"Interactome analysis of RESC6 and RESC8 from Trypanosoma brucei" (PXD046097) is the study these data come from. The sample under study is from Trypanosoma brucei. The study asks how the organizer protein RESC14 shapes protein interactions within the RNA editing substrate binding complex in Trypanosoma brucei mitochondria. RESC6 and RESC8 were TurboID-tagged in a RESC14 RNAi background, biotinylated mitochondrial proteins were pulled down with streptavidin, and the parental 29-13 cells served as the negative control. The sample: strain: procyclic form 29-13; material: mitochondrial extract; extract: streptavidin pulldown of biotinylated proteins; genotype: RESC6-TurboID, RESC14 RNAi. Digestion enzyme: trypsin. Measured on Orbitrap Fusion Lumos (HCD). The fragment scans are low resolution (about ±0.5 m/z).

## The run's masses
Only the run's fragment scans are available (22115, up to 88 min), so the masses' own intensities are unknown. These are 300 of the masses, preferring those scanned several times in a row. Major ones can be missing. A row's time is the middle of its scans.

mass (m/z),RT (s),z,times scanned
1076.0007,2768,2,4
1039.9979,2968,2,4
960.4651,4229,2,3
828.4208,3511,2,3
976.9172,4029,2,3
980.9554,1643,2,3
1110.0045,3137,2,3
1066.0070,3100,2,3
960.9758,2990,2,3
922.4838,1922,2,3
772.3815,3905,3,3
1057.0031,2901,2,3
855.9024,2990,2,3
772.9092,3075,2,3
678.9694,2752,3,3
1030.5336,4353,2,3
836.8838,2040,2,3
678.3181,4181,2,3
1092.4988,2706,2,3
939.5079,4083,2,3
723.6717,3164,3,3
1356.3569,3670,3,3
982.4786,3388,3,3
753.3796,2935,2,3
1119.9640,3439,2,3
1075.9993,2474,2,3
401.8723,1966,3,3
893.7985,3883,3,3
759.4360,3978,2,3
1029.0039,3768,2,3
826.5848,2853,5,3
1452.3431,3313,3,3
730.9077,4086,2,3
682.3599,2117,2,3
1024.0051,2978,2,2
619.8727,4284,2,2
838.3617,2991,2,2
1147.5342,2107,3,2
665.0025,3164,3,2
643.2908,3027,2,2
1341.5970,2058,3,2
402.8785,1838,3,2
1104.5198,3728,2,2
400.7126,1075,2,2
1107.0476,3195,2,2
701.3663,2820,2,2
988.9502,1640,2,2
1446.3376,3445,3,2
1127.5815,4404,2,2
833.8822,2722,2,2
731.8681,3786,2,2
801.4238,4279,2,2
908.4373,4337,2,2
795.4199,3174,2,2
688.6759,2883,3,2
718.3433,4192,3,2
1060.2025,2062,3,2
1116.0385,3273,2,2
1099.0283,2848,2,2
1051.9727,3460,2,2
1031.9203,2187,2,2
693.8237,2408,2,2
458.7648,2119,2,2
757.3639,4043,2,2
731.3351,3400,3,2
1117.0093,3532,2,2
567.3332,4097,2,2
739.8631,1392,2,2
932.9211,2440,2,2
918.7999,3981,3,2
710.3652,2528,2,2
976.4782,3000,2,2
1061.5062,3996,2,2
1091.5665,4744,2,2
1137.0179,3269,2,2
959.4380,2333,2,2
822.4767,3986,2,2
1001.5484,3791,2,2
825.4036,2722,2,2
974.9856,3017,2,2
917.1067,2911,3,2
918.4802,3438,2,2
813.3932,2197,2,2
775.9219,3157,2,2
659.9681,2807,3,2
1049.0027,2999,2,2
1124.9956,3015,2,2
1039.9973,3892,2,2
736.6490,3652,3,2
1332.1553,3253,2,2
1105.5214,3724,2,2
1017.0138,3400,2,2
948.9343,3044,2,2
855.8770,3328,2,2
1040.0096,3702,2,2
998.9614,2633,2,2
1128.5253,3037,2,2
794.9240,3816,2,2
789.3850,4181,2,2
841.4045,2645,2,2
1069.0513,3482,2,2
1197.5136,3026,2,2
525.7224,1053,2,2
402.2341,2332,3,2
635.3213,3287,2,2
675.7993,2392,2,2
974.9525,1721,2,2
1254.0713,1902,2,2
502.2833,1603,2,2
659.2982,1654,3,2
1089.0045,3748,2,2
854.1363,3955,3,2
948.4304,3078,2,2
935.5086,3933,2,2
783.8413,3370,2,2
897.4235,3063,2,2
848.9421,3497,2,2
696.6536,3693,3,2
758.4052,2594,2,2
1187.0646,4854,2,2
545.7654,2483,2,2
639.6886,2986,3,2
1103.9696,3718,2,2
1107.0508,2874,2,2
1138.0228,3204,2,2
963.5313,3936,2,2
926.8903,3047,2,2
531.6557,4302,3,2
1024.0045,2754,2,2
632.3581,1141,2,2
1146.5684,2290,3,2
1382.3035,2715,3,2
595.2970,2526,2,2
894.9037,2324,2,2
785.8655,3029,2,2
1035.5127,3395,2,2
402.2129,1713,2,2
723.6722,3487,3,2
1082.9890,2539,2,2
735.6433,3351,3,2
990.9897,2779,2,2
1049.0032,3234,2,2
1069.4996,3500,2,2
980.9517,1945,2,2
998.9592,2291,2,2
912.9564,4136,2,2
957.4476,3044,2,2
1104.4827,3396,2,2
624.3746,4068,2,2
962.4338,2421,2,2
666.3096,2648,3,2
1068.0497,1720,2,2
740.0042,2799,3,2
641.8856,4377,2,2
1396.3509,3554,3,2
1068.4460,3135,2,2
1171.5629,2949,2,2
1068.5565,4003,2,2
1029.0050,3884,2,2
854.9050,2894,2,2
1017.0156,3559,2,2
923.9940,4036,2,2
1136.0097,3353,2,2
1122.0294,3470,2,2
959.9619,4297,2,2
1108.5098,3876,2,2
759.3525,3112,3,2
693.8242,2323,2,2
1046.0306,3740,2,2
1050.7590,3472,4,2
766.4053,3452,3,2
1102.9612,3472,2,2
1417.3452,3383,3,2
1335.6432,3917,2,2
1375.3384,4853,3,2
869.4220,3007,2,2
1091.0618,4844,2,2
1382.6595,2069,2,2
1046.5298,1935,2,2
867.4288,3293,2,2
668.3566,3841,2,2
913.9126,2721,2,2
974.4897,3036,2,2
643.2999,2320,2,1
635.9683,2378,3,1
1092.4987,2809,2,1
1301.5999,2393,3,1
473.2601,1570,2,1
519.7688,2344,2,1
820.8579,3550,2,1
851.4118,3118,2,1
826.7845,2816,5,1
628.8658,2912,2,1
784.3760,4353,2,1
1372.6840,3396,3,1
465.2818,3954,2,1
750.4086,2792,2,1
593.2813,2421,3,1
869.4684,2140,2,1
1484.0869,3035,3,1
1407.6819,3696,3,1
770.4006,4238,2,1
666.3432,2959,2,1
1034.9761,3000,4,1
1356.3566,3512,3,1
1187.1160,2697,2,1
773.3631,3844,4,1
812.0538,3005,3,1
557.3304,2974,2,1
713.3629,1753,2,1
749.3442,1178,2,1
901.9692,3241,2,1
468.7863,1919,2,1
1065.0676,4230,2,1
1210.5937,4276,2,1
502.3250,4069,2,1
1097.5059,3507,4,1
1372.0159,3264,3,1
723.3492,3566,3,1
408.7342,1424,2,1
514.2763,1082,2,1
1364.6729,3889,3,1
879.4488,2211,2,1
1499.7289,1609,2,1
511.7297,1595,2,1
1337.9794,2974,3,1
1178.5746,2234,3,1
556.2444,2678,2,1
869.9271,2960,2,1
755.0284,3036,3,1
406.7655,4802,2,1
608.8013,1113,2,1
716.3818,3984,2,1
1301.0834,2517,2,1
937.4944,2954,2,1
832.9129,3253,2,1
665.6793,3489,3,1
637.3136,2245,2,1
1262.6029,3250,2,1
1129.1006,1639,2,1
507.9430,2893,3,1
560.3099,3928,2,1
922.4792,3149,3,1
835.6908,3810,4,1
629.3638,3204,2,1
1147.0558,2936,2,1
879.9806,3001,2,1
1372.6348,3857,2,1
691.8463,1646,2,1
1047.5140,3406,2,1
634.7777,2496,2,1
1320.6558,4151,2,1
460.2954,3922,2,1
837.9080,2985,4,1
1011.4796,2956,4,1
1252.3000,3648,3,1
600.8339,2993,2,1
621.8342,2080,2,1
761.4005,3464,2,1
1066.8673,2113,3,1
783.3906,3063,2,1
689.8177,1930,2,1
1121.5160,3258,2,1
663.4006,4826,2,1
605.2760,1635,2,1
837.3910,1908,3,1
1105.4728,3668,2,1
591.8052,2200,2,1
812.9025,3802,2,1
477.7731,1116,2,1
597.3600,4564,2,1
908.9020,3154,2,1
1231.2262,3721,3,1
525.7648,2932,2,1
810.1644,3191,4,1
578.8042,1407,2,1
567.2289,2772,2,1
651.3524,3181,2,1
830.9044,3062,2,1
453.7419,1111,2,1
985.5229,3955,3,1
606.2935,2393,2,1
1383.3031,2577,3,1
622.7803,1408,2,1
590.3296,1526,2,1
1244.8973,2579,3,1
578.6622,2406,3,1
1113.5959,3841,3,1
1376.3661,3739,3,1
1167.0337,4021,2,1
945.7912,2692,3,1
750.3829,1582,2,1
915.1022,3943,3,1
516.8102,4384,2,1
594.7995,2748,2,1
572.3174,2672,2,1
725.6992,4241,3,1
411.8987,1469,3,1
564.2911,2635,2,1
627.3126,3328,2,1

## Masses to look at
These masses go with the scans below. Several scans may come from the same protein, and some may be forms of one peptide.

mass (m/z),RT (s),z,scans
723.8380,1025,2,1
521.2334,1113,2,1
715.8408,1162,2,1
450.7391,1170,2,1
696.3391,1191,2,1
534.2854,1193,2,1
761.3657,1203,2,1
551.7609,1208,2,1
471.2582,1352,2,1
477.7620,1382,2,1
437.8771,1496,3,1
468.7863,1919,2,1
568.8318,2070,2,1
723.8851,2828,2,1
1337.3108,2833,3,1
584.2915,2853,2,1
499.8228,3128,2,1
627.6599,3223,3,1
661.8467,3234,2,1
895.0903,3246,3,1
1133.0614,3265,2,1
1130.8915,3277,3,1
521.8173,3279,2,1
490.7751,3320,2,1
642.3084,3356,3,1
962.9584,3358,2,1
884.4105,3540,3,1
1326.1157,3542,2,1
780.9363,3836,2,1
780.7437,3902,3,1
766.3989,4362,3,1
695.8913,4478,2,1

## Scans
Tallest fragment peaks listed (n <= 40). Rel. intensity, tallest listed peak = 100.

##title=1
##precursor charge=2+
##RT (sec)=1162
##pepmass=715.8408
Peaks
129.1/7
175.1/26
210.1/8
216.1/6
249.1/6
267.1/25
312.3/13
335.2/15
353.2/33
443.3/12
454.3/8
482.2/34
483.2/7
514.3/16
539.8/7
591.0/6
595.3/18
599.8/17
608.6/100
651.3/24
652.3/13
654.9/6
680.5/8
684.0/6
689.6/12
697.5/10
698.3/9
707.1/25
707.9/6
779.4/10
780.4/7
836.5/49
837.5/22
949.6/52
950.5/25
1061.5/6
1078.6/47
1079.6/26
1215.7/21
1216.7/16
Possible peptides:
1) SQHELGQHAMHR, 0.99
Source protein: Mitochondrial processing peptidase, beta subunit, putative (Tb05.28F8.230, Q57W51)
Fragment annotation: {"175.1": "y1", "216.1": "b2", "312.3": "y2", "335.2": "b3-H2O", "353.2": "b3", "443.3": "y3", "454.3": "a4", "482.2": "b4", "483.2": "b4 M+1", "514.3": "y4", "539.8": "y9++", "595.3": "b5", "608.6": "y10++", "651.3": "y5", "707.1": "prec-H2O++", "779.4": "y6", "780.4": "b7", "836.5": "y7", "837.5": "y7 M+1", "949.6": "y8", "950.5": "y8 M+1", "1061.5": "y9-NH3", "1078.6": "y9", "1079.6": "y9 M+1", "1215.7": "y10", "1216.7": "y10 M+1"}

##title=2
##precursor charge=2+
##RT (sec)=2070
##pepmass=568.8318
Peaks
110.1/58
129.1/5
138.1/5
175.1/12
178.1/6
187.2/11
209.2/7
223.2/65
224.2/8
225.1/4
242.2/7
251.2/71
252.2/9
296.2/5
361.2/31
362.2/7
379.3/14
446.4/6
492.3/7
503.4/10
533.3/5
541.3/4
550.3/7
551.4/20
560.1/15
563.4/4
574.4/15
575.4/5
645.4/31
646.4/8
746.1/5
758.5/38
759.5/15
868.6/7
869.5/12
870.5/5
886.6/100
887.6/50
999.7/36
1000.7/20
Possible peptides:
1) HLQLAAGSALR, 0.99
Source protein: Uncharacterized protein (Tb10.70.1620, Q38B62)
Fragment annotation: {"175.1": "y1", "223.2": "a2", "251.2": "b2", "361.2": "b3-H2O", "379.3": "b3", "446.4": "y4", "492.3": "b4", "503.4": "y5", "560.1": "prec-H2O++", "563.4": "b5", "574.4": "y6", "575.4": "y6 M+1", "645.4": "y7", "646.4": "y7 M+1", "758.5": "y8", "759.5": "y8 M+1", "868.6": "y9-H2O", "869.5": "y9-NH3", "870.5": "y9-NH3 M+1", "886.6": "y9", "887.6": "y9 M+1", "999.7": "y10", "1000.7": "y10 M+1"}

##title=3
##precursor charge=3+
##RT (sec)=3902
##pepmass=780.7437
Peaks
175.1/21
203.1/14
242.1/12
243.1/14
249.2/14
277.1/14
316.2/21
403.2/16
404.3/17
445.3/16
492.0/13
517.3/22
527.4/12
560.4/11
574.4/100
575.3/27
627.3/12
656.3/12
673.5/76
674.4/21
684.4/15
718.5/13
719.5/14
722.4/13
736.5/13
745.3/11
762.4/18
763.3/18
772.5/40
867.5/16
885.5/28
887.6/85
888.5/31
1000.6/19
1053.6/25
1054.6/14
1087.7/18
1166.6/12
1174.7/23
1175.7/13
Possible peptides:
1) YLTQSEYPALSSIDVVGLQTR, 0.99
Source protein: Methyltransferase (Tb11.02.5100, Q384U7)
Fragment annotation: {"175.1": "y1", "249.2": "a2", "277.1": "b2", "404.3": "y3", "492.0": "b8++ or y9-H2O++", "517.3": "y4", "574.4": "y5", "627.3": "b11++", "673.5": "y6", "674.4": "y6 M+1", "718.5": "b13-H2O++", "722.4": "b6", "772.5": "y7", "867.5": "b7-H2O", "885.5": "b7", "887.6": "y8", "888.5": "y8 M+1", "1000.6": "y9", "1053.6": "b9", "1054.6": "b9 M+1", "1087.7": "y10", "1166.6": "b10", "1174.7": "y11", "1175.7": "y11 M+1"}

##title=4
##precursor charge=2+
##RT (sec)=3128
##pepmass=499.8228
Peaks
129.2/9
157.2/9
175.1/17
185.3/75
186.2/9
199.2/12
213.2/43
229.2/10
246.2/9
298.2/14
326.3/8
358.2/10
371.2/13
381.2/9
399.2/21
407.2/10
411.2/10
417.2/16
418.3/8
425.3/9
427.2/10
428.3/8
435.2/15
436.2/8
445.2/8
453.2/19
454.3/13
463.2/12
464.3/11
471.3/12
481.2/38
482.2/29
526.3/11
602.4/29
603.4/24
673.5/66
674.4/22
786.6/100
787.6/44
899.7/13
Possible peptides:
1) VLLAERLGK, 0.90
Source protein: Uncharacterized protein (Tb10.70.2950, Q38BH1)
Fragment annotation: {"129.2": "y1-H2O", "185.3": "a2", "213.2": "b2", "326.3": "b3", "526.3": "b5", "602.4": "y5", "673.5": "y6", "674.4": "y6 M+1", "786.6": "y7", "787.6": "y7 M+1", "899.7": "y8"}

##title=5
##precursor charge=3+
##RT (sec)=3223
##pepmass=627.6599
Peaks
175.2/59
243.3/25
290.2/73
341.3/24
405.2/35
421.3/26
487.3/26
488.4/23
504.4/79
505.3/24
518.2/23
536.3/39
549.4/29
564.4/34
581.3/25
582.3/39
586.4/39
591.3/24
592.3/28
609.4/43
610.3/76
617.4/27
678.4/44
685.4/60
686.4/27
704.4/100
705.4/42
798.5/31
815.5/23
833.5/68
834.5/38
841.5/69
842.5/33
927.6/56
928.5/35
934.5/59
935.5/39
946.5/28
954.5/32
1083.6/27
Possible peptides:
1) DRNTVVLELYEDMKR, 0.98
Source protein: Kinetoplast polyadenylation/uridylation factor 2 (Tb11.01.5980, Q381Z9)
Fragment annotation: {"175.2": "y1", "421.3": "y6++", "487.3": "b4", "549.4": "y4", "586.4": "b5", "678.4": "y5", "685.4": "b6", "686.4": "b6 M+1", "798.5": "b7", "841.5": "y6", "842.5": "y6 M+1", "927.6": "b8", "928.5": "b8 M+1", "954.5": "y7", "1083.6": "y8"}

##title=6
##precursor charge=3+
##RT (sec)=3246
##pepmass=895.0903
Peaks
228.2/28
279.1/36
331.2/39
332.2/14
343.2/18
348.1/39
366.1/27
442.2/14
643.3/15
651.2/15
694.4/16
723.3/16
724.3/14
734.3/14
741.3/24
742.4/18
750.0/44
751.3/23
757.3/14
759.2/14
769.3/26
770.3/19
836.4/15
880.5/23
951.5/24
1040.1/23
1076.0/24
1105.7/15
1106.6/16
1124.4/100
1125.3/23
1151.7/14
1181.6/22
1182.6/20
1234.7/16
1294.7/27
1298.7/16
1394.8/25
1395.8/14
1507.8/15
Possible peptides:
1) YDSAPATDGS[-18.0106]GTALGWTVAWKNNYR, 0.30
2) YDSAPATDGSGT[-18.0106]ALGWTVAWKNNYR, 0.20
3) YDSAPAT[-18.0106]DGSGTALGWTVAWKNNYR, 0.20
4) YDSAPATD[-18.0106]GSGTALGWTVAWKNNYR, 0.15
Source protein: Streptavidin (P22629, Streptomyces avidinii), a common contaminant
Fragment annotation (best match): {"279.1": "b2", "348.1": "b3-H2O", "366.1": "b3", "694.4": "y5", "750.0": "y21+++", "880.5": "y6", "951.5": "y7", "1040.1": "y19++", "1076.0": "y20++", "1124.4": "y21++", "1151.7": "y9", "1394.8": "y11", "1395.8": "y11 M+1", "1507.8": "y12"}

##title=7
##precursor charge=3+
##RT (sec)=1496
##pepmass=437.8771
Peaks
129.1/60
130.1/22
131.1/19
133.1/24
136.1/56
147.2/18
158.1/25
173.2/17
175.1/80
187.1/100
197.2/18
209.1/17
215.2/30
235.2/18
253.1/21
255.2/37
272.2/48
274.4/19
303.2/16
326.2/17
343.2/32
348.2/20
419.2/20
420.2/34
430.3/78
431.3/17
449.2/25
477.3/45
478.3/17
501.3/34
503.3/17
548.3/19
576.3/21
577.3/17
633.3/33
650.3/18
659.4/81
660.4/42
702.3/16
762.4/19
Possible peptides:
1) ELDHVGC[+57.0215]ASAPR, 0.99
Source protein: Uncharacterized protein (Tb10.70.1620, Q38B62)
Fragment annotation: {"158.1": "y1-NH3", "175.1": "y1", "215.2": "a2", "255.2": "y2-NH3", "272.2": "y2", "326.2": "b6++ or y3-NH3", "343.2": "y3", "430.3": "y4", "431.3": "y4 M+1", "477.3": "b4-H2O", "478.3": "b4-H2O M+1", "501.3": "y5", "576.3": "b5-H2O", "633.3": "b6-H2O"}

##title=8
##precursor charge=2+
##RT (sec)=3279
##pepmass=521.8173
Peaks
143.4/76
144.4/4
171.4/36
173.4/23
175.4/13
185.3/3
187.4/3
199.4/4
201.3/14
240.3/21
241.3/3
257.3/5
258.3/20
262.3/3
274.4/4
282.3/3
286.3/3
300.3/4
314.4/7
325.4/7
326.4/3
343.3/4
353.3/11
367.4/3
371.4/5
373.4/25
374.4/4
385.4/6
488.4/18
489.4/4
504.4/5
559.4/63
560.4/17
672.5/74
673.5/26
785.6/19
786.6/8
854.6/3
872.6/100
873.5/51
Possible peptides:
1) AVSLLADVVR, 0.99
Source protein: Mitochondrial processing peptidase, beta subunit, putative (Tb05.28F8.230, Q57W51)
Fragment annotation: {"171.4": "b2", "175.4": "y1", "240.3": "b3-H2O", "257.3": "y2-NH3", "258.3": "b3", "274.4": "y2", "343.3": "a4", "353.3": "b4-H2O", "371.4": "b4", "373.4": "y3", "374.4": "y3 M+1", "488.4": "y4", "489.4": "y4 M+1", "559.4": "y5", "560.4": "y5 M+1", "672.5": "y6", "673.5": "y6 M+1", "785.6": "y7", "786.6": "y7 M+1", "854.6": "y8-H2O", "872.6": "y8", "873.5": "y8 M+1"}

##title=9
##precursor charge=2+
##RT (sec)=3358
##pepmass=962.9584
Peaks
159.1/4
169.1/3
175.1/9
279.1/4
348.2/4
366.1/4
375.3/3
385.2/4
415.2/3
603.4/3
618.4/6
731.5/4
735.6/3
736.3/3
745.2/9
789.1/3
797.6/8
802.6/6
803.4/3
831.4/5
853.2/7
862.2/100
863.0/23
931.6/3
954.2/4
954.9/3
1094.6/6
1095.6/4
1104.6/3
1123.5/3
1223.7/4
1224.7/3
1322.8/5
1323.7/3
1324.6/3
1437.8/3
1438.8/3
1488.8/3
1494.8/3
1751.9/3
Possible peptides:
1) SDERDVEYEALSVWAR, 0.99
Source protein: Uncharacterized protein (Tb10.70.1620, Q38B62)
Fragment annotation: {"159.1": "imm. W", "175.1": "a2 or y1", "415.2": "y3-NH3", "603.4": "b5", "618.4": "y5", "731.5": "y6", "797.6": "y13++", "802.6": "y7", "831.4": "b7", "853.2": "y14-H2O++", "862.2": "y14++", "931.6": "y8", "954.2": "prec-H2O++", "1094.6": "y9", "1123.5": "b9", "1223.7": "y10", "1224.7": "y10 M+1", "1322.8": "y11", "1323.7": "y11 M+1", "1437.8": "y12", "1438.8": "y12 M+1"}

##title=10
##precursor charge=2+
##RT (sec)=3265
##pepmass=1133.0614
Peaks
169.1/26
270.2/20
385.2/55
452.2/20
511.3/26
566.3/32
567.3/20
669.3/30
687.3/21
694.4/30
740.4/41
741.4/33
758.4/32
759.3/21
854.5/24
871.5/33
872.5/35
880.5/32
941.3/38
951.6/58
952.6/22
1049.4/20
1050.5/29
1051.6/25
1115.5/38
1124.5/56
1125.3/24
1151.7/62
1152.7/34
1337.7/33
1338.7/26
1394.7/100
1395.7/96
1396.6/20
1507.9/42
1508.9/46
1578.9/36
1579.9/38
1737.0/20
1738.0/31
Possible peptides:
1) PATDGSGTALGWTVAWKNNYR, 0.99
Source protein: Streptavidin (P22629, Streptomyces avidinii), a common contaminant
Fragment annotation: {"169.1": "b2", "270.2": "b3", "385.2": "b4", "452.2": "y3", "511.3": "b6-H2O", "566.3": "y4", "669.3": "b8-H2O or y10++", "687.3": "b8", "694.4": "y5", "740.4": "b9-H2O", "758.4": "b9", "854.5": "b10-NH3", "871.5": "b10", "880.5": "y6", "941.3": "y17++", "951.6": "y7", "952.6": "y7 M+1", "1049.4": "y19++", "1050.5": "y8", "1051.6": "y8 M+1", "1124.5": "prec-H2O++", "1151.7": "y9", "1152.7": "y9 M+1", "1337.7": "y10", "1338.7": "y10 M+1", "1394.7": "y11", "1395.7": "y11 M+1", "1507.9": "y12", "1508.9": "y12 M+1", "1578.9": "y13", "1579.9": "y13 M+1", "1737.0": "y15"}

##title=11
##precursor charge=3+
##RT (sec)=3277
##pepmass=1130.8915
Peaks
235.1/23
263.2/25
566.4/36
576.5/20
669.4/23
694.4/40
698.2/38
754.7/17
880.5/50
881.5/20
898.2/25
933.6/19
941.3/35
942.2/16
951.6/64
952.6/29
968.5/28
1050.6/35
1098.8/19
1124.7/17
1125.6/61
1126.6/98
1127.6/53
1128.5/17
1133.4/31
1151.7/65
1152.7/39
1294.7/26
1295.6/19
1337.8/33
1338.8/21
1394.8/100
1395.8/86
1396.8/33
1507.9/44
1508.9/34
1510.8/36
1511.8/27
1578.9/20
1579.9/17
Compared with scan 10, this peptide measures about 1125.54 Da heavier. The peaks in common include scan 10's y7, y8, y9, y10, y11, y12, y13 and y17++. Shifted by that mass: scan 10's b2 to 1294.7 (b12 here), b4 to 1510.8 (b14 here).
Possible peptides:
1) YVLTGRYDSAPATDGSGTALGWTVAWKNNYR, 0.99
Source protein: Streptavidin (P22629, Streptomyces avidinii), a common contaminant
Fragment annotation: {"235.1": "a2", "263.2": "b2", "566.4": "y4", "576.5": "y9++", "669.4": "y10++", "694.4": "y5", "754.7": "y12++", "880.5": "y6", "881.5": "y6 M+1", "898.2": "b18-H2O++", "933.6": "b19-H2O++", "941.3": "y17++", "951.6": "y7", "952.6": "y7 M+1", "968.5": "b8", "1050.6": "y8", "1126.6": "b10", "1127.6": "b10 M+1", "1133.4": "y21++", "1151.7": "y9", "1152.7": "y9 M+1", "1294.7": "b12", "1295.6": "b12 M+1", "1337.8": "y10", "1338.8": "y10 M+1", "1394.8": "y11", "1507.9": "y12", "1508.9": "y12 M+1", "1510.8": "b14", "1511.8": "b14 M+1", "1578.9": "y13", "1579.9": "y13 M+1"}

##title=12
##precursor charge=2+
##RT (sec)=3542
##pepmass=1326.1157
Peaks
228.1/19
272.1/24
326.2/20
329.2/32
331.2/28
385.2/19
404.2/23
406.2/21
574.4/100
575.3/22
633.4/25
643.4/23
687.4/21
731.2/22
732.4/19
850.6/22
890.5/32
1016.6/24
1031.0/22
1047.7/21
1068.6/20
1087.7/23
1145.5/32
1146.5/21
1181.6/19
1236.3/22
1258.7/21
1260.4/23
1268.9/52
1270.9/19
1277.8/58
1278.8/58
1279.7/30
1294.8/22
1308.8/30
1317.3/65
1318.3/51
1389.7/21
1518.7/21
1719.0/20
Possible peptides:
1) DNRVEEC[+57.0215]LELMESTSGNLPAC[+57.0215]VK, 0.90
Source protein: Uncharacterized protein (Tb10.70.1620, Q38B62)
Fragment annotation: {"228.1": "y2-H2O", "406.2": "y3", "574.4": "y5", "575.3": "y5 M+1", "687.4": "y6", "1016.6": "b8", "1145.5": "b9", "1146.5": "b9 M+1", "1258.7": "b10", "1268.9": "y22++", "1317.3": "prec-H2O++", "1389.7": "b11", "1518.7": "b12"}

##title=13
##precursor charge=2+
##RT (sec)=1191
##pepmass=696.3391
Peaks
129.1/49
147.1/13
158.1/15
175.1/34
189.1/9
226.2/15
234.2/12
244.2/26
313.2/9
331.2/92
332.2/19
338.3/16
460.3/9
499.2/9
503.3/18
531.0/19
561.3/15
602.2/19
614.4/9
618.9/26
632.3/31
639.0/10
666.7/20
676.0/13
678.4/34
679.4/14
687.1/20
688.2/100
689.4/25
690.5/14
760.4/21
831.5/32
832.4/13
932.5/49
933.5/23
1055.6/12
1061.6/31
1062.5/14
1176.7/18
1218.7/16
Possible peptides:
1) DTDKTAASVGDPSK, 0.99
Source protein: Kinetoplast polyadenylation/uridylation factor 2 (Tb11.01.5980, Q381Z9)
Fragment annotation: {"129.1": "y1-H2O", "147.1": "y1", "189.1": "a2", "234.2": "y2", "313.2": "y3-H2O", "331.2": "y3", "332.2": "b3", "460.3": "b4", "503.3": "y5", "531.0": "y11++", "561.3": "b5", "614.4": "b6-H2O", "632.3": "b6", "639.0": "y13++", "688.2": "prec-NH3++", "689.4": "y7", "690.5": "y7 M+1", "760.4": "y8", "831.5": "y9", "832.4": "y9 M+1", "932.5": "y10", "933.5": "y10 M+1", "1061.6": "b11", "1062.5": "b11 M+1"}

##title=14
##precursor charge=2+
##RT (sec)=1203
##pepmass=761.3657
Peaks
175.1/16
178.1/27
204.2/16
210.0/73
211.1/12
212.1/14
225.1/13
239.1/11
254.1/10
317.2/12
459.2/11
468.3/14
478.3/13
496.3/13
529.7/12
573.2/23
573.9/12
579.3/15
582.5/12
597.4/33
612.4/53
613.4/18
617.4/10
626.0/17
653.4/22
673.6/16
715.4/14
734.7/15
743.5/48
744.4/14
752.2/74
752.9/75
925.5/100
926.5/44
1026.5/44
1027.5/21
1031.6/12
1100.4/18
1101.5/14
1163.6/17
Possible peptides:
1) GTLSHTPTDHHYR, 0.99
Source protein: Methyltransferase (Tb11.02.5100, Q384U7)
Fragment annotation: {"175.1": "y1", "254.1": "b3-H2O", "468.3": "a5", "478.3": "b5-H2O", "496.3": "b5", "579.3": "b6-H2O", "582.5": "y9++", "597.4": "b6", "612.4": "y4", "613.4": "y4 M+1", "626.0": "y10++", "752.2": "prec-H2O++", "925.5": "y7", "926.5": "y7 M+1", "1026.5": "y8", "1027.5": "y8 M+1", "1163.6": "y9"}

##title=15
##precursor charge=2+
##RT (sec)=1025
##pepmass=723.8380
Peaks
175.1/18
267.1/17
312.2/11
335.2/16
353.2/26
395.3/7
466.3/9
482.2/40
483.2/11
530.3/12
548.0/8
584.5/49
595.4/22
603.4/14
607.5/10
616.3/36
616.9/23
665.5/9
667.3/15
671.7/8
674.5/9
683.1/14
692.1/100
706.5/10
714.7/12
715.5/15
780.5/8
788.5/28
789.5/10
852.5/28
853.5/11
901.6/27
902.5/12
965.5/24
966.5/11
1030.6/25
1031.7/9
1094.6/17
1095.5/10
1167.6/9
Relative to scan 1, the neutral mass is about 15.99 Da heavier. The peaks in common include scan 1's b3, b4, b5, b7, y1 and y2. Shifted by that mass: that scan's y4 to 530.3, y5 to 667.3, y7 to 852.5, y8 to 965.5, y9 to 1094.6.
Possible peptides:
1) SQHELGQHAM[+15.9949]HR, 0.99
Source protein: Mitochondrial processing peptidase, beta subunit, putative (Tb05.28F8.230, Q57W51)
Fragment annotation: {"175.1": "y1", "312.2": "y2", "335.2": "b3-H2O", "353.2": "b3", "482.2": "b4", "483.2": "b4 M+1", "530.3": "y4", "548.0": "y9++", "595.4": "b5", "607.5": "y10-H2O++", "616.3": "y10++", "667.3": "y5", "714.7": "prec-H2O++", "780.5": "b7", "852.5": "y7", "853.5": "y7 M+1", "965.5": "y8", "966.5": "y8 M+1", "1094.6": "y9", "1095.5": "y9 M+1"}

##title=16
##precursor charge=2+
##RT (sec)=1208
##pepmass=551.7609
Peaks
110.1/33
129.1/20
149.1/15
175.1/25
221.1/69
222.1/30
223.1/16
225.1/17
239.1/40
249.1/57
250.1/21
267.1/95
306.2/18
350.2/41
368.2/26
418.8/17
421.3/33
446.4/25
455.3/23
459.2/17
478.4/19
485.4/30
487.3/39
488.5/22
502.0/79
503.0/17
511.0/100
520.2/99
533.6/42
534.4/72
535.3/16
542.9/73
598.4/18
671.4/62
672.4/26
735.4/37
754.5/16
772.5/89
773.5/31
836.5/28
Possible peptides:
1) EHTHLYM[+15.9949]R, 0.99
Source protein: Mitochondrial processing peptidase, beta subunit, putative (Tb05.28F8.230, Q57W51)
Fragment annotation: {"110.1": "imm. H", "175.1": "y1", "239.1": "a2", "249.1": "b2-H2O", "267.1": "b2", "350.2": "b3-H2O", "368.2": "b3", "418.8": "y6++", "478.4": "y7-H2O++", "485.4": "y3", "487.3": "y7++ or b4-H2O", "542.9": "prec-H2O++", "598.4": "y4", "735.4": "y5", "836.5": "y6"}

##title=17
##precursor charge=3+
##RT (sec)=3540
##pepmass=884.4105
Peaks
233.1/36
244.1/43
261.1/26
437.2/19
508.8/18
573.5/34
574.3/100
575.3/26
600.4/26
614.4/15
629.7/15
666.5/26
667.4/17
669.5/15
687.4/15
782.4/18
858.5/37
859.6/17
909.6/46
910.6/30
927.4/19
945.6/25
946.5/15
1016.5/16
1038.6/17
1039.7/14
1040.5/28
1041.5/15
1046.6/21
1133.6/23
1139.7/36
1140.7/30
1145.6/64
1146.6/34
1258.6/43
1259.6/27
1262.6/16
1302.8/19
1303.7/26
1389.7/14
The same neutral mass as scan 12, in a different charge state and at about the same time. The peaks in common include that scan's b8, b9, b10, b11, y5 and y6.
Possible peptides:
1) DNRVEEC[+57.0215]LELMESTSGNLPAC[+57.0215]VK, 0.99
Source protein: Uncharacterized protein (Tb10.70.1620, Q38B62)
Fragment annotation: {"508.8": "b8++", "573.5": "b9++", "574.3": "y5", "575.3": "y5 M+1", "614.4": "b5", "669.5": "y6-H2O", "687.4": "y6", "858.5": "y8", "859.6": "y8 M+1", "945.6": "y9", "946.5": "y9 M+1", "1016.5": "b8", "1046.6": "y10", "1133.6": "y11 or y20++", "1145.6": "b9", "1146.6": "b9 M+1", "1258.6": "b10", "1259.6": "b10 M+1", "1262.6": "y12", "1389.7": "b11"}

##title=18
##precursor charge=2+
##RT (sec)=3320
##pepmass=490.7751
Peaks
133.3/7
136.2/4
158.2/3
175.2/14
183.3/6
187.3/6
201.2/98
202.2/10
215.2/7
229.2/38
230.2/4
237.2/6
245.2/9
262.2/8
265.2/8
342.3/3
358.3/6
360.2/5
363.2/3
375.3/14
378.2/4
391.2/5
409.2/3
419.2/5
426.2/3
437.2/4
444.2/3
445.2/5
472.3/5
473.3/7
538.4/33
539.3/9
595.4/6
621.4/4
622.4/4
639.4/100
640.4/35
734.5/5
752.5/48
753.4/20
Possible peptides:
1) DLITYLSR, 0.99
Source protein: Uncharacterized protein (Tb10.70.1620, Q38B62)
Fragment annotation: {"136.2": "imm. Y", "158.2": "y1-NH3", "175.2": "y1", "201.2": "a2", "229.2": "b2", "245.2": "y2-NH3", "262.2": "y2", "342.3": "b3", "358.3": "y3-NH3", "375.3": "y3", "538.4": "y4", "539.3": "y4 M+1", "621.4": "y5-H2O", "639.4": "y5", "640.4": "y5 M+1", "734.5": "y6-H2O", "752.5": "y6", "753.4": "y6 M+1"}

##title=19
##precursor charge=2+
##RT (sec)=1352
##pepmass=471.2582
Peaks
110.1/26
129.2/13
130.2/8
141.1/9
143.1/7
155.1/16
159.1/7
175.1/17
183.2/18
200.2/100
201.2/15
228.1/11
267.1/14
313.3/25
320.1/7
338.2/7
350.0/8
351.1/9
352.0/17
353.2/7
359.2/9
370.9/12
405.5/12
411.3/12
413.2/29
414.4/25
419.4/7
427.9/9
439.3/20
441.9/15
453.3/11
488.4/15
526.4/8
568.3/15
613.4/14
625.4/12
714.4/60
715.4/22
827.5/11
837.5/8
Possible peptides:
1) NITSIHEK, 0.90
Source protein: SET domain-containing protein (Tb04.1H19.850, Q584E3)
Fragment annotation: {"110.1": "imm. H", "129.2": "y1-H2O", "200.2": "a2", "228.1": "b2", "413.2": "y3", "526.4": "y4", "613.4": "y5", "714.4": "y6", "715.4": "y6 M+1", "827.5": "y7"}

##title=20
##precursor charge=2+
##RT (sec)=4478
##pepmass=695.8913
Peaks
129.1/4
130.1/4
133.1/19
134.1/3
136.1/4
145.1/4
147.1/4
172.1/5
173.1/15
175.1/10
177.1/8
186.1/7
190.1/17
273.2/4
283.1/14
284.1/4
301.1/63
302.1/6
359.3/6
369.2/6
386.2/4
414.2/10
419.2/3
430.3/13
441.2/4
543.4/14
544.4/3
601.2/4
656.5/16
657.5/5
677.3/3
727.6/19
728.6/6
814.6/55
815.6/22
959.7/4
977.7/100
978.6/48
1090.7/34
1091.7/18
Possible peptides:
1) DGQIYSALIAALR, 0.99
Source protein: Kinetoplast polyadenylation/uridylation factor 2 (Tb11.01.5980, Q381Z9)
Fragment annotation: {"136.1": "imm. Y", "145.1": "a2", "173.1": "b2", "175.1": "y1", "273.2": "a3", "283.1": "b3-H2O", "301.1": "b3", "359.3": "y3", "386.2": "a4", "414.2": "b4", "430.3": "y4", "543.4": "y5", "544.4": "y5 M+1", "656.5": "y6", "657.5": "y6 M+1", "727.6": "y7", "728.6": "y7 M+1", "814.6": "y8", "815.6": "y8 M+1", "959.7": "y9-H2O", "977.7": "y9", "978.6": "y9 M+1", "1090.7": "y10", "1091.7": "y10 M+1"}

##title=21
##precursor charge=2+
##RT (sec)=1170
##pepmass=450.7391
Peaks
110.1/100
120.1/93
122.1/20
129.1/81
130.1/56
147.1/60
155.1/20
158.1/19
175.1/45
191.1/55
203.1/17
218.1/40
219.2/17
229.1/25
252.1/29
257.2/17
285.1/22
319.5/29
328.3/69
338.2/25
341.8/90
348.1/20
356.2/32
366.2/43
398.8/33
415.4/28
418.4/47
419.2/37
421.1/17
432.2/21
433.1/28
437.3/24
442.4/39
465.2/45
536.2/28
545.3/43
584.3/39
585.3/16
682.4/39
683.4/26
Possible peptides:
1) AFHNNVAK, 0.99
Source protein: Methyltransferase (Tb11.02.5100, Q384U7)
Fragment annotation: {"110.1": "imm. H", "120.1": "imm. F", "129.1": "y1-H2O", "147.1": "y1", "191.1": "a2", "218.1": "y2", "328.3": "a3", "338.2": "b3-H2O", "341.8": "y6++", "356.2": "b3", "415.4": "y7++", "545.3": "y5", "584.3": "b5", "585.3": "b5 M+1", "682.4": "y6"}

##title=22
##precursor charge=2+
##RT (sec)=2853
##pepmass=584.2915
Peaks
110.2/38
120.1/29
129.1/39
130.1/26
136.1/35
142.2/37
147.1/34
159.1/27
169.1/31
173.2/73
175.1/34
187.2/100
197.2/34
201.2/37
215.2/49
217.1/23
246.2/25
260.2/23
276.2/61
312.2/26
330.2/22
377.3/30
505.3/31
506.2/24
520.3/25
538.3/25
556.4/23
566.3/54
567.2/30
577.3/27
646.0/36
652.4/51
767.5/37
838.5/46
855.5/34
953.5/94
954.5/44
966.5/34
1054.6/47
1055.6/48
Possible peptides:
1) LTDADFGAMVK, 0.99
Source protein: Kinetoplast polyadenylation/uridylation factor 2 (Tb11.01.5980, Q381Z9)
Fragment annotation: {"120.1": "imm. F", "129.1": "y1-H2O", "147.1": "y1", "187.2": "a2", "197.2": "b2-H2O", "215.2": "b2", "246.2": "y2", "312.2": "b3-H2O", "330.2": "b3", "377.3": "y3", "505.3": "y5", "652.4": "y6", "767.5": "y7", "838.5": "y8", "953.5": "y9", "954.5": "y9 M+1", "1054.6": "y10"}

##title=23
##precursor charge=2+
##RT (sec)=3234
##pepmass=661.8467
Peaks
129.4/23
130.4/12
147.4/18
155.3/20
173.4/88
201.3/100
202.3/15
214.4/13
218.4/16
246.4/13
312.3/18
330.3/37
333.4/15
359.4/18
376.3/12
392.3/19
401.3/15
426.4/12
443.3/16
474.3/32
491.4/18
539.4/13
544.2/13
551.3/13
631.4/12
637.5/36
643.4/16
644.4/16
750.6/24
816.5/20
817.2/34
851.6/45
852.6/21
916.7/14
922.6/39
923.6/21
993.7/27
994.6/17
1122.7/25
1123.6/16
Possible peptides:
1) AEEAATLYDLVK, 0.99
Source protein: Uncharacterized protein (Tb10.70.1620, Q38B62)
Fragment annotation: {"173.4": "a2", "201.3": "b2", "246.4": "y2", "312.3": "b3-H2O", "330.3": "b3", "359.4": "y3", "401.3": "b4", "426.4": "y7++", "474.3": "y4", "637.5": "y5", "750.6": "y6", "851.6": "y7", "852.6": "y7 M+1", "922.6": "y8", "923.6": "y8 M+1", "993.7": "y9", "994.6": "y9 M+1", "1122.7": "y10", "1123.6": "y10 M+1"}

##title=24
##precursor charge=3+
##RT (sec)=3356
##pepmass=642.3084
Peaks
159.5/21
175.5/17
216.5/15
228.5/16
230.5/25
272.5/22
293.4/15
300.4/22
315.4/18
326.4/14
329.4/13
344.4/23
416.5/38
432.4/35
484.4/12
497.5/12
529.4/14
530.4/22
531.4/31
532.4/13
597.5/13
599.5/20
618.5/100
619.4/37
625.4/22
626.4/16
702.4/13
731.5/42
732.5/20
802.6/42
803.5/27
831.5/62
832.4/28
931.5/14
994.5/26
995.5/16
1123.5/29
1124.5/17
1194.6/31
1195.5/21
Same neutral mass as scan 9, at another charge and at about the same time. Recurring here: that scan's b7, b9, y5, y6, y7 and y8.
Possible peptides:
1) SDERDVEYEALSVWAR, 0.99
Source protein: Uncharacterized protein (Tb10.70.1620, Q38B62)
Fragment annotation: {"416.5": "b7++", "432.4": "y3", "531.4": "y4", "532.4": "y4 M+1", "618.5": "y5", "619.4": "y5 M+1", "702.4": "b6", "731.5": "y6", "732.5": "y6 M+1", "802.6": "y7", "803.5": "y7 M+1", "831.5": "b7", "832.4": "b7 M+1", "931.5": "y8", "994.5": "b8", "995.5": "b8 M+1", "1123.5": "b9", "1124.5": "b9 M+1", "1194.6": "b10", "1195.5": "b10 M+1"}

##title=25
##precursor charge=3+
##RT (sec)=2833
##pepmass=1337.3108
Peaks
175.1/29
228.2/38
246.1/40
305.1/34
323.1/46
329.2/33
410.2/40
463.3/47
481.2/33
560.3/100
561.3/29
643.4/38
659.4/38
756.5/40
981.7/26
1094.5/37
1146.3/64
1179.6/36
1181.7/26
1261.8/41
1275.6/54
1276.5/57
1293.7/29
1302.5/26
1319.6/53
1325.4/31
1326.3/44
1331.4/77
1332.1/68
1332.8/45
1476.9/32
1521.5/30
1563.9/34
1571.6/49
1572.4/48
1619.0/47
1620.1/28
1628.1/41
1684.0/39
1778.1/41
Possible peptides:
1) NAHSATTWSGQYVGGAEARINTQWLLTSGTTEANAW[+31.9898]K, 0.20
2) NAHSATTWSGQYVGGAEARINTQW[+31.9898]LLTSGTTEANAWK, 0.05
Source protein: Streptavidin (P22629, Streptomyces avidinii), a common contaminant, if the peptide is right
Fragment annotation (best match): {"305.1": "b3-H2O", "323.1": "b3", "410.2": "b4", "463.3": "b5-H2O", "481.2": "b5", "1275.6": "y23++", "1331.4": "prec-H2O+++", "1571.6": "y29++"}

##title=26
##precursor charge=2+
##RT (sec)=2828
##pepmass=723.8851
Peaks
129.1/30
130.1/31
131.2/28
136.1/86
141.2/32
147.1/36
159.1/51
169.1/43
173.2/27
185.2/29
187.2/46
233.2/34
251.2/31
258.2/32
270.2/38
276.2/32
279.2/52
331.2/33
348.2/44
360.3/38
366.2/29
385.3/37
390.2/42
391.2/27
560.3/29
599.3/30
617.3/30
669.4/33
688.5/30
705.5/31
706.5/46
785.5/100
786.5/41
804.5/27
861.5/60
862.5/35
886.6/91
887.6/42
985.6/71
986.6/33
Possible peptides:
1) GEAGFVTPNTLNVK, 0.99
Source protein: Dihydrolipoyl dehydrogenase (Q04933)
Fragment annotation: {"129.1": "y1-H2O", "147.1": "y1", "159.1": "a2", "169.1": "b2-H2O", "187.2": "b2", "258.2": "b3", "360.3": "y3", "688.5": "y6", "785.5": "y7", "786.5": "y7 M+1", "886.6": "y8", "887.6": "y8 M+1", "985.6": "y9", "986.6": "y9 M+1"}

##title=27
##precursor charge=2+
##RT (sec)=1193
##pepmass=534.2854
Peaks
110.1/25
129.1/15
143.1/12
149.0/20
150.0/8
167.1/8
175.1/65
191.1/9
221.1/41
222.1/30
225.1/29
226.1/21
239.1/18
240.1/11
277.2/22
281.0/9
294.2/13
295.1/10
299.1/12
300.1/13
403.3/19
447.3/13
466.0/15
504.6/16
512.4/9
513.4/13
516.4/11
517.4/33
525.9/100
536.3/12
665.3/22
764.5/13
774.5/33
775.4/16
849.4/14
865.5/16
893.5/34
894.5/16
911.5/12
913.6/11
Possible peptides:
1) HRIEEVER, 0.99
Source protein: Kinetoplast polyadenylation/uridylation factor 2 (Tb11.01.5980, Q381Z9)
Fragment annotation: {"175.1": "y1", "277.2": "b2-NH3", "294.2": "b2", "403.3": "y3", "447.3": "b7++", "466.0": "y7++", "536.3": "b4", "665.3": "b5", "764.5": "b6", "774.5": "y6", "775.4": "y6 M+1", "865.5": "a7", "893.5": "b7", "894.5": "b7 M+1", "913.6": "y7-NH3"}

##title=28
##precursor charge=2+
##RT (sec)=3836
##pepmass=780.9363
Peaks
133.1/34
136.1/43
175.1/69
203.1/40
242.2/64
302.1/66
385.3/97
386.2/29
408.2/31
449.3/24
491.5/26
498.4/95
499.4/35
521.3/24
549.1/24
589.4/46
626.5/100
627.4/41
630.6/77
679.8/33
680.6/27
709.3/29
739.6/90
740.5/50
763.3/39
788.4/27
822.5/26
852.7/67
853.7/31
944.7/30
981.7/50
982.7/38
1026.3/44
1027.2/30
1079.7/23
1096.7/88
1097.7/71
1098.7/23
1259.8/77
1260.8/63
Possible peptides:
1) SDVYDELLKLPLR, 0.99
Source protein: Uncharacterized protein (Tb05.27M3.100, Q57Z82)
Fragment annotation: {"136.1": "imm. Y", "175.1": "a2 or y1", "203.1": "b2", "302.1": "b3", "385.3": "y3", "386.2": "y3 M+1", "491.5": "y8++", "498.4": "y4", "499.4": "y4 M+1", "549.1": "y9++", "626.5": "y5", "627.4": "y5 M+1", "630.6": "y10++", "709.3": "b6", "739.6": "y6", "740.5": "y6 M+1", "822.5": "b7", "852.7": "y7", "853.7": "y7 M+1", "981.7": "y8", "982.7": "y8 M+1", "1079.7": "y9-NH3", "1096.7": "y9", "1097.7": "y9 M+1", "1259.8": "y10", "1260.8": "y10 M+1"}

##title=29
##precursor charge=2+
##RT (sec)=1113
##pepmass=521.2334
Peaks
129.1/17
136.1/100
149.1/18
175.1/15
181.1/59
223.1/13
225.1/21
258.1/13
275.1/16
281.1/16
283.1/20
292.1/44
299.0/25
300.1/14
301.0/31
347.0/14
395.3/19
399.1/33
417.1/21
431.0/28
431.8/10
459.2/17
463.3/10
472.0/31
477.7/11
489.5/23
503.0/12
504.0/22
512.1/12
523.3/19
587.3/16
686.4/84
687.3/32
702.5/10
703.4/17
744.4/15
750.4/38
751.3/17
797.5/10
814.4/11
Possible peptides:
1) YQYQHM[+15.9949]R, 0.99
Source protein: Uncharacterized protein (Tb10.70.1620, Q38B62)
Fragment annotation: {"175.1": "y1", "275.1": "b2-NH3", "292.1": "b2", "459.2": "y3", "512.1": "prec-H2O++", "587.3": "y4", "702.5": "b5-H2O", "703.4": "b5-NH3", "750.4": "y5", "751.3": "y5 M+1"}

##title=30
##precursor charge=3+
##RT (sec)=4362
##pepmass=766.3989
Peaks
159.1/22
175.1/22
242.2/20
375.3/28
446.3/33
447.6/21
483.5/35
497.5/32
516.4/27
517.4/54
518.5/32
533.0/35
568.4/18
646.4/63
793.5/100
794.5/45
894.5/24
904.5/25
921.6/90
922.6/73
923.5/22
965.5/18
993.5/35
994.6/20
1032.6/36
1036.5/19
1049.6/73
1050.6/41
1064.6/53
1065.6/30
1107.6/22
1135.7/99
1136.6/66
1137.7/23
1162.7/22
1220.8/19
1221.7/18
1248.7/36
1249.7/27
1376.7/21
Possible peptides:
1) VDADRFFAAAALQQFEAASIR, 0.99
Source protein: Uncharacterized protein (Tb10.70.1620, Q38B62)
Fragment annotation: {"175.1": "y1", "375.3": "y3", "446.3": "y4", "497.5": "b9++", "517.4": "y5", "533.0": "b10++", "568.4": "b11++", "646.4": "y6", "793.5": "y7", "794.5": "y7 M+1", "894.5": "a8", "904.5": "b8-H2O or y8-NH3", "921.6": "y8", "965.5": "a9", "993.5": "b9", "994.6": "b9 M+1", "1032.6": "y9-NH3", "1049.6": "y9", "1050.6": "y9 M+1", "1064.6": "b10", "1065.6": "b10 M+1", "1107.6": "a11", "1135.7": "b11", "1136.6": "b11 M+1", "1162.7": "y10", "1220.8": "a12", "1248.7": "b12", "1249.7": "b12 M+1", "1376.7": "b13"}

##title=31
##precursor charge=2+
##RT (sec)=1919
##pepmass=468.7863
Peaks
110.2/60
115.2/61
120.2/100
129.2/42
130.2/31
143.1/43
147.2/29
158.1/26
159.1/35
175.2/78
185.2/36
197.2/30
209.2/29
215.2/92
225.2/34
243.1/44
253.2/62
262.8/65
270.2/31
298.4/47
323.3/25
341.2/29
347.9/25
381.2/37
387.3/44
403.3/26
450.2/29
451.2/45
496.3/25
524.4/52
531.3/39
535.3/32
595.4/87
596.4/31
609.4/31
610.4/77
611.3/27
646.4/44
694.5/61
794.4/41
Possible peptides:
1) ELVAHIVR, 0.99
Source protein: Uncharacterized protein (Tb06.26G9.580, Q587C2)
Fragment annotation: {"110.2": "imm. H", "158.1": "y1-NH3", "175.2": "y1", "215.2": "a2", "225.2": "b2-H2O", "243.1": "b2", "262.8": "y4++", "298.4": "y5++", "323.3": "b6-H2O++", "347.9": "y6++", "387.3": "y3", "524.4": "y4", "595.4": "y5", "596.4": "y5 M+1", "694.5": "y6"}

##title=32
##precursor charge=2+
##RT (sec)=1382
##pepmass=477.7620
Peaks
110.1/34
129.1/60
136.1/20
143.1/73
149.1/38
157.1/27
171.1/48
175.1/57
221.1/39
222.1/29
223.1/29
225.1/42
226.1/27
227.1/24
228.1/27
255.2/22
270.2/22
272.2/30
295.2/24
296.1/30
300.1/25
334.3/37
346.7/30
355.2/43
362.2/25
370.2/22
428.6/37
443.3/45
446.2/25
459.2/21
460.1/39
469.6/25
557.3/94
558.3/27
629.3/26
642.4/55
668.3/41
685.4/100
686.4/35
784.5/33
Possible peptides:
1) GLVQNGNPR, 0.98
Source protein: Uncharacterized protein (Tb10.70.1620, Q38B62)
Fragment annotation: {"143.1": "a2", "157.1": "y1-H2O", "171.1": "b2", "175.1": "y1", "255.2": "y2-NH3", "270.2": "b3", "272.2": "y2", "370.2": "a4", "443.3": "y4", "557.3": "y5", "558.3": "y5 M+1", "685.4": "y6", "686.4": "y6 M+1", "784.5": "y7"}

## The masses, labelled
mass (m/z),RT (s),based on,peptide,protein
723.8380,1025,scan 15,SQHELGQHAM[+15.9949]HR,Tb05.28F8.230
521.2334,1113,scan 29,YQYQHM[+15.9949]R,Uncharacterized protein (Q38B62)
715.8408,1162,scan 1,SQHELGQHAMHR,Tb05.28F8.230
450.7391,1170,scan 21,AFHNNVAK,Methyltransferase (Q384U7)
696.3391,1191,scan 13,DTDKTAASVGDPSK,Kinetoplast polyadenylation/uridylation factor 2 (Q381Z9)
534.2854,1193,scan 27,HRIEEVER,Kinetoplast polyadenylation/uridylation factor 2 (Q381Z9)
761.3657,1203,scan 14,GTLSHTPTDHHYR,Methyltransferase (Q384U7)
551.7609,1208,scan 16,EHTHLYM[+15.9949]R,Tb05.28F8.230
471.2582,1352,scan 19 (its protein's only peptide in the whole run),NITSIHEK,Tb04.1H19.850 (rests on one peptide)
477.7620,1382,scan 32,GLVQNGNPR,Uncharacterized protein (Q38B62)
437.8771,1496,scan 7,ELDHVGC[+57.0215]ASAPR,Uncharacterized protein (Q38B62)
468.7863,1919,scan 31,ELVAHIVR,Tb06.26G9.580
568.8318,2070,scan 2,HLQLAAGSALR,Uncharacterized protein (Q38B62)
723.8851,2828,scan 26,GEAGFVTPNTLNVK,Dihydrolipoyl dehydrogenase (Q04933)
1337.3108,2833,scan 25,NAHSATTWSGQYVGGAEARINTQWLLTSGTTEANAW[+31.9898]K (only a guess),"Streptavidin (P22629) of Streptomyces avidinii, a contaminant, if the peptide is right"
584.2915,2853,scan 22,LTDADFGAMVK,Kinetoplast polyadenylation/uridylation factor 2 (Q381Z9)
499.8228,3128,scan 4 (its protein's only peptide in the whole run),VLLAERLGK,Uncharacterized protein (Q38BH1) (rests on one peptide)
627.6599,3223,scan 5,DRNTVVLELYEDMKR,Kinetoplast polyadenylation/uridylation factor 2 (Q381Z9)
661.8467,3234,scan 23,AEEAATLYDLVK,Uncharacterized protein (Q38B62)
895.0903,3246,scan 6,YDSAPATDGS[-18.0106]GTALGWTVAWKNNYR (site uncertain),"Streptavidin (P22629) of Streptomyces avidinii, a contaminant"
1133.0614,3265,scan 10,PATDGSGTALGWTVAWKNNYR,"Streptavidin (P22629) of Streptomyces avidinii, a contaminant"
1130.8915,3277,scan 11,YVLTGRYDSAPATDGSGTALGWTVAWKNNYR,"Streptavidin (P22629) of Streptomyces avidinii, a contaminant"
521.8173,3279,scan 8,AVSLLADVVR,Tb05.28F8.230
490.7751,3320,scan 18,DLITYLSR,Uncharacterized protein (Q38B62)
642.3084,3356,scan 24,SDERDVEYEALSVWAR,Uncharacterized protein (Q38B62)
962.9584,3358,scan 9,SDERDVEYEALSVWAR,Uncharacterized protein (Q38B62)
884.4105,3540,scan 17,DNRVEEC[+57.0215]LELMESTSGNLPAC[+57.0215]VK,Uncharacterized protein (Q38B62)
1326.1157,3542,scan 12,DNRVEEC[+57.0215]LELMESTSGNLPAC[+57.0215]VK,Uncharacterized protein (Q38B62)
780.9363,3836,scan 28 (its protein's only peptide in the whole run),SDVYDELLKLPLR,Tb05.27M3.100 (rests on one peptide)
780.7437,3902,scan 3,YLTQSEYPALSSIDVVGLQTR,Methyltransferase (Q384U7)
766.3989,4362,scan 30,VDADRFFAAAALQQFEAASIR,Uncharacterized protein (Q38B62)
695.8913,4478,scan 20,DGQIYSALIAALR,Kinetoplast polyadenylation/uridylation factor 2 (Q381Z9)

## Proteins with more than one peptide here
- Scans 1, 8, 15 and 16: 3 peptides of Mitochondrial processing peptidase, beta subunit, putative (Tb05.28F8.230, Q57W51). These scans cover residues 114-121, 130-139 and 304-315 of its 489 residues.
- Scans 2, 7, 9, 12, 17, 18, 23, 24, 29, 30 and 32: 9 peptides of Uncharacterized protein (Tb10.70.1620, Q38B62). These scans cover residues 67-78, 85-93, 550-572, 587-607, 842-852, 944-951, 1072-1087, 1106-1112 and 1272-1283 of its 1361 residues.
- Scans 3, 14 and 21: 3 peptides of Methyltransferase (Tb11.02.5100, Q384U7). These scans cover residues 73-93, 391-403 and 526-533 of its 553 residues.
- Scans 5, 13, 20, 22 and 27: 5 peptides of Kinetoplast polyadenylation/uridylation factor 2 (Tb11.01.5980, Q381Z9). These scans cover residues 33-46, 62-72, 270-277, 419-431 and 602-616 of its 643 residues.
- Scans 6, 10 and 11: 3 peptides of Streptavidin (P22629, Streptomyces avidinii), a common contaminant. These scans cover residues 78-108 of its 183 residues. Scan 25 may belong here too.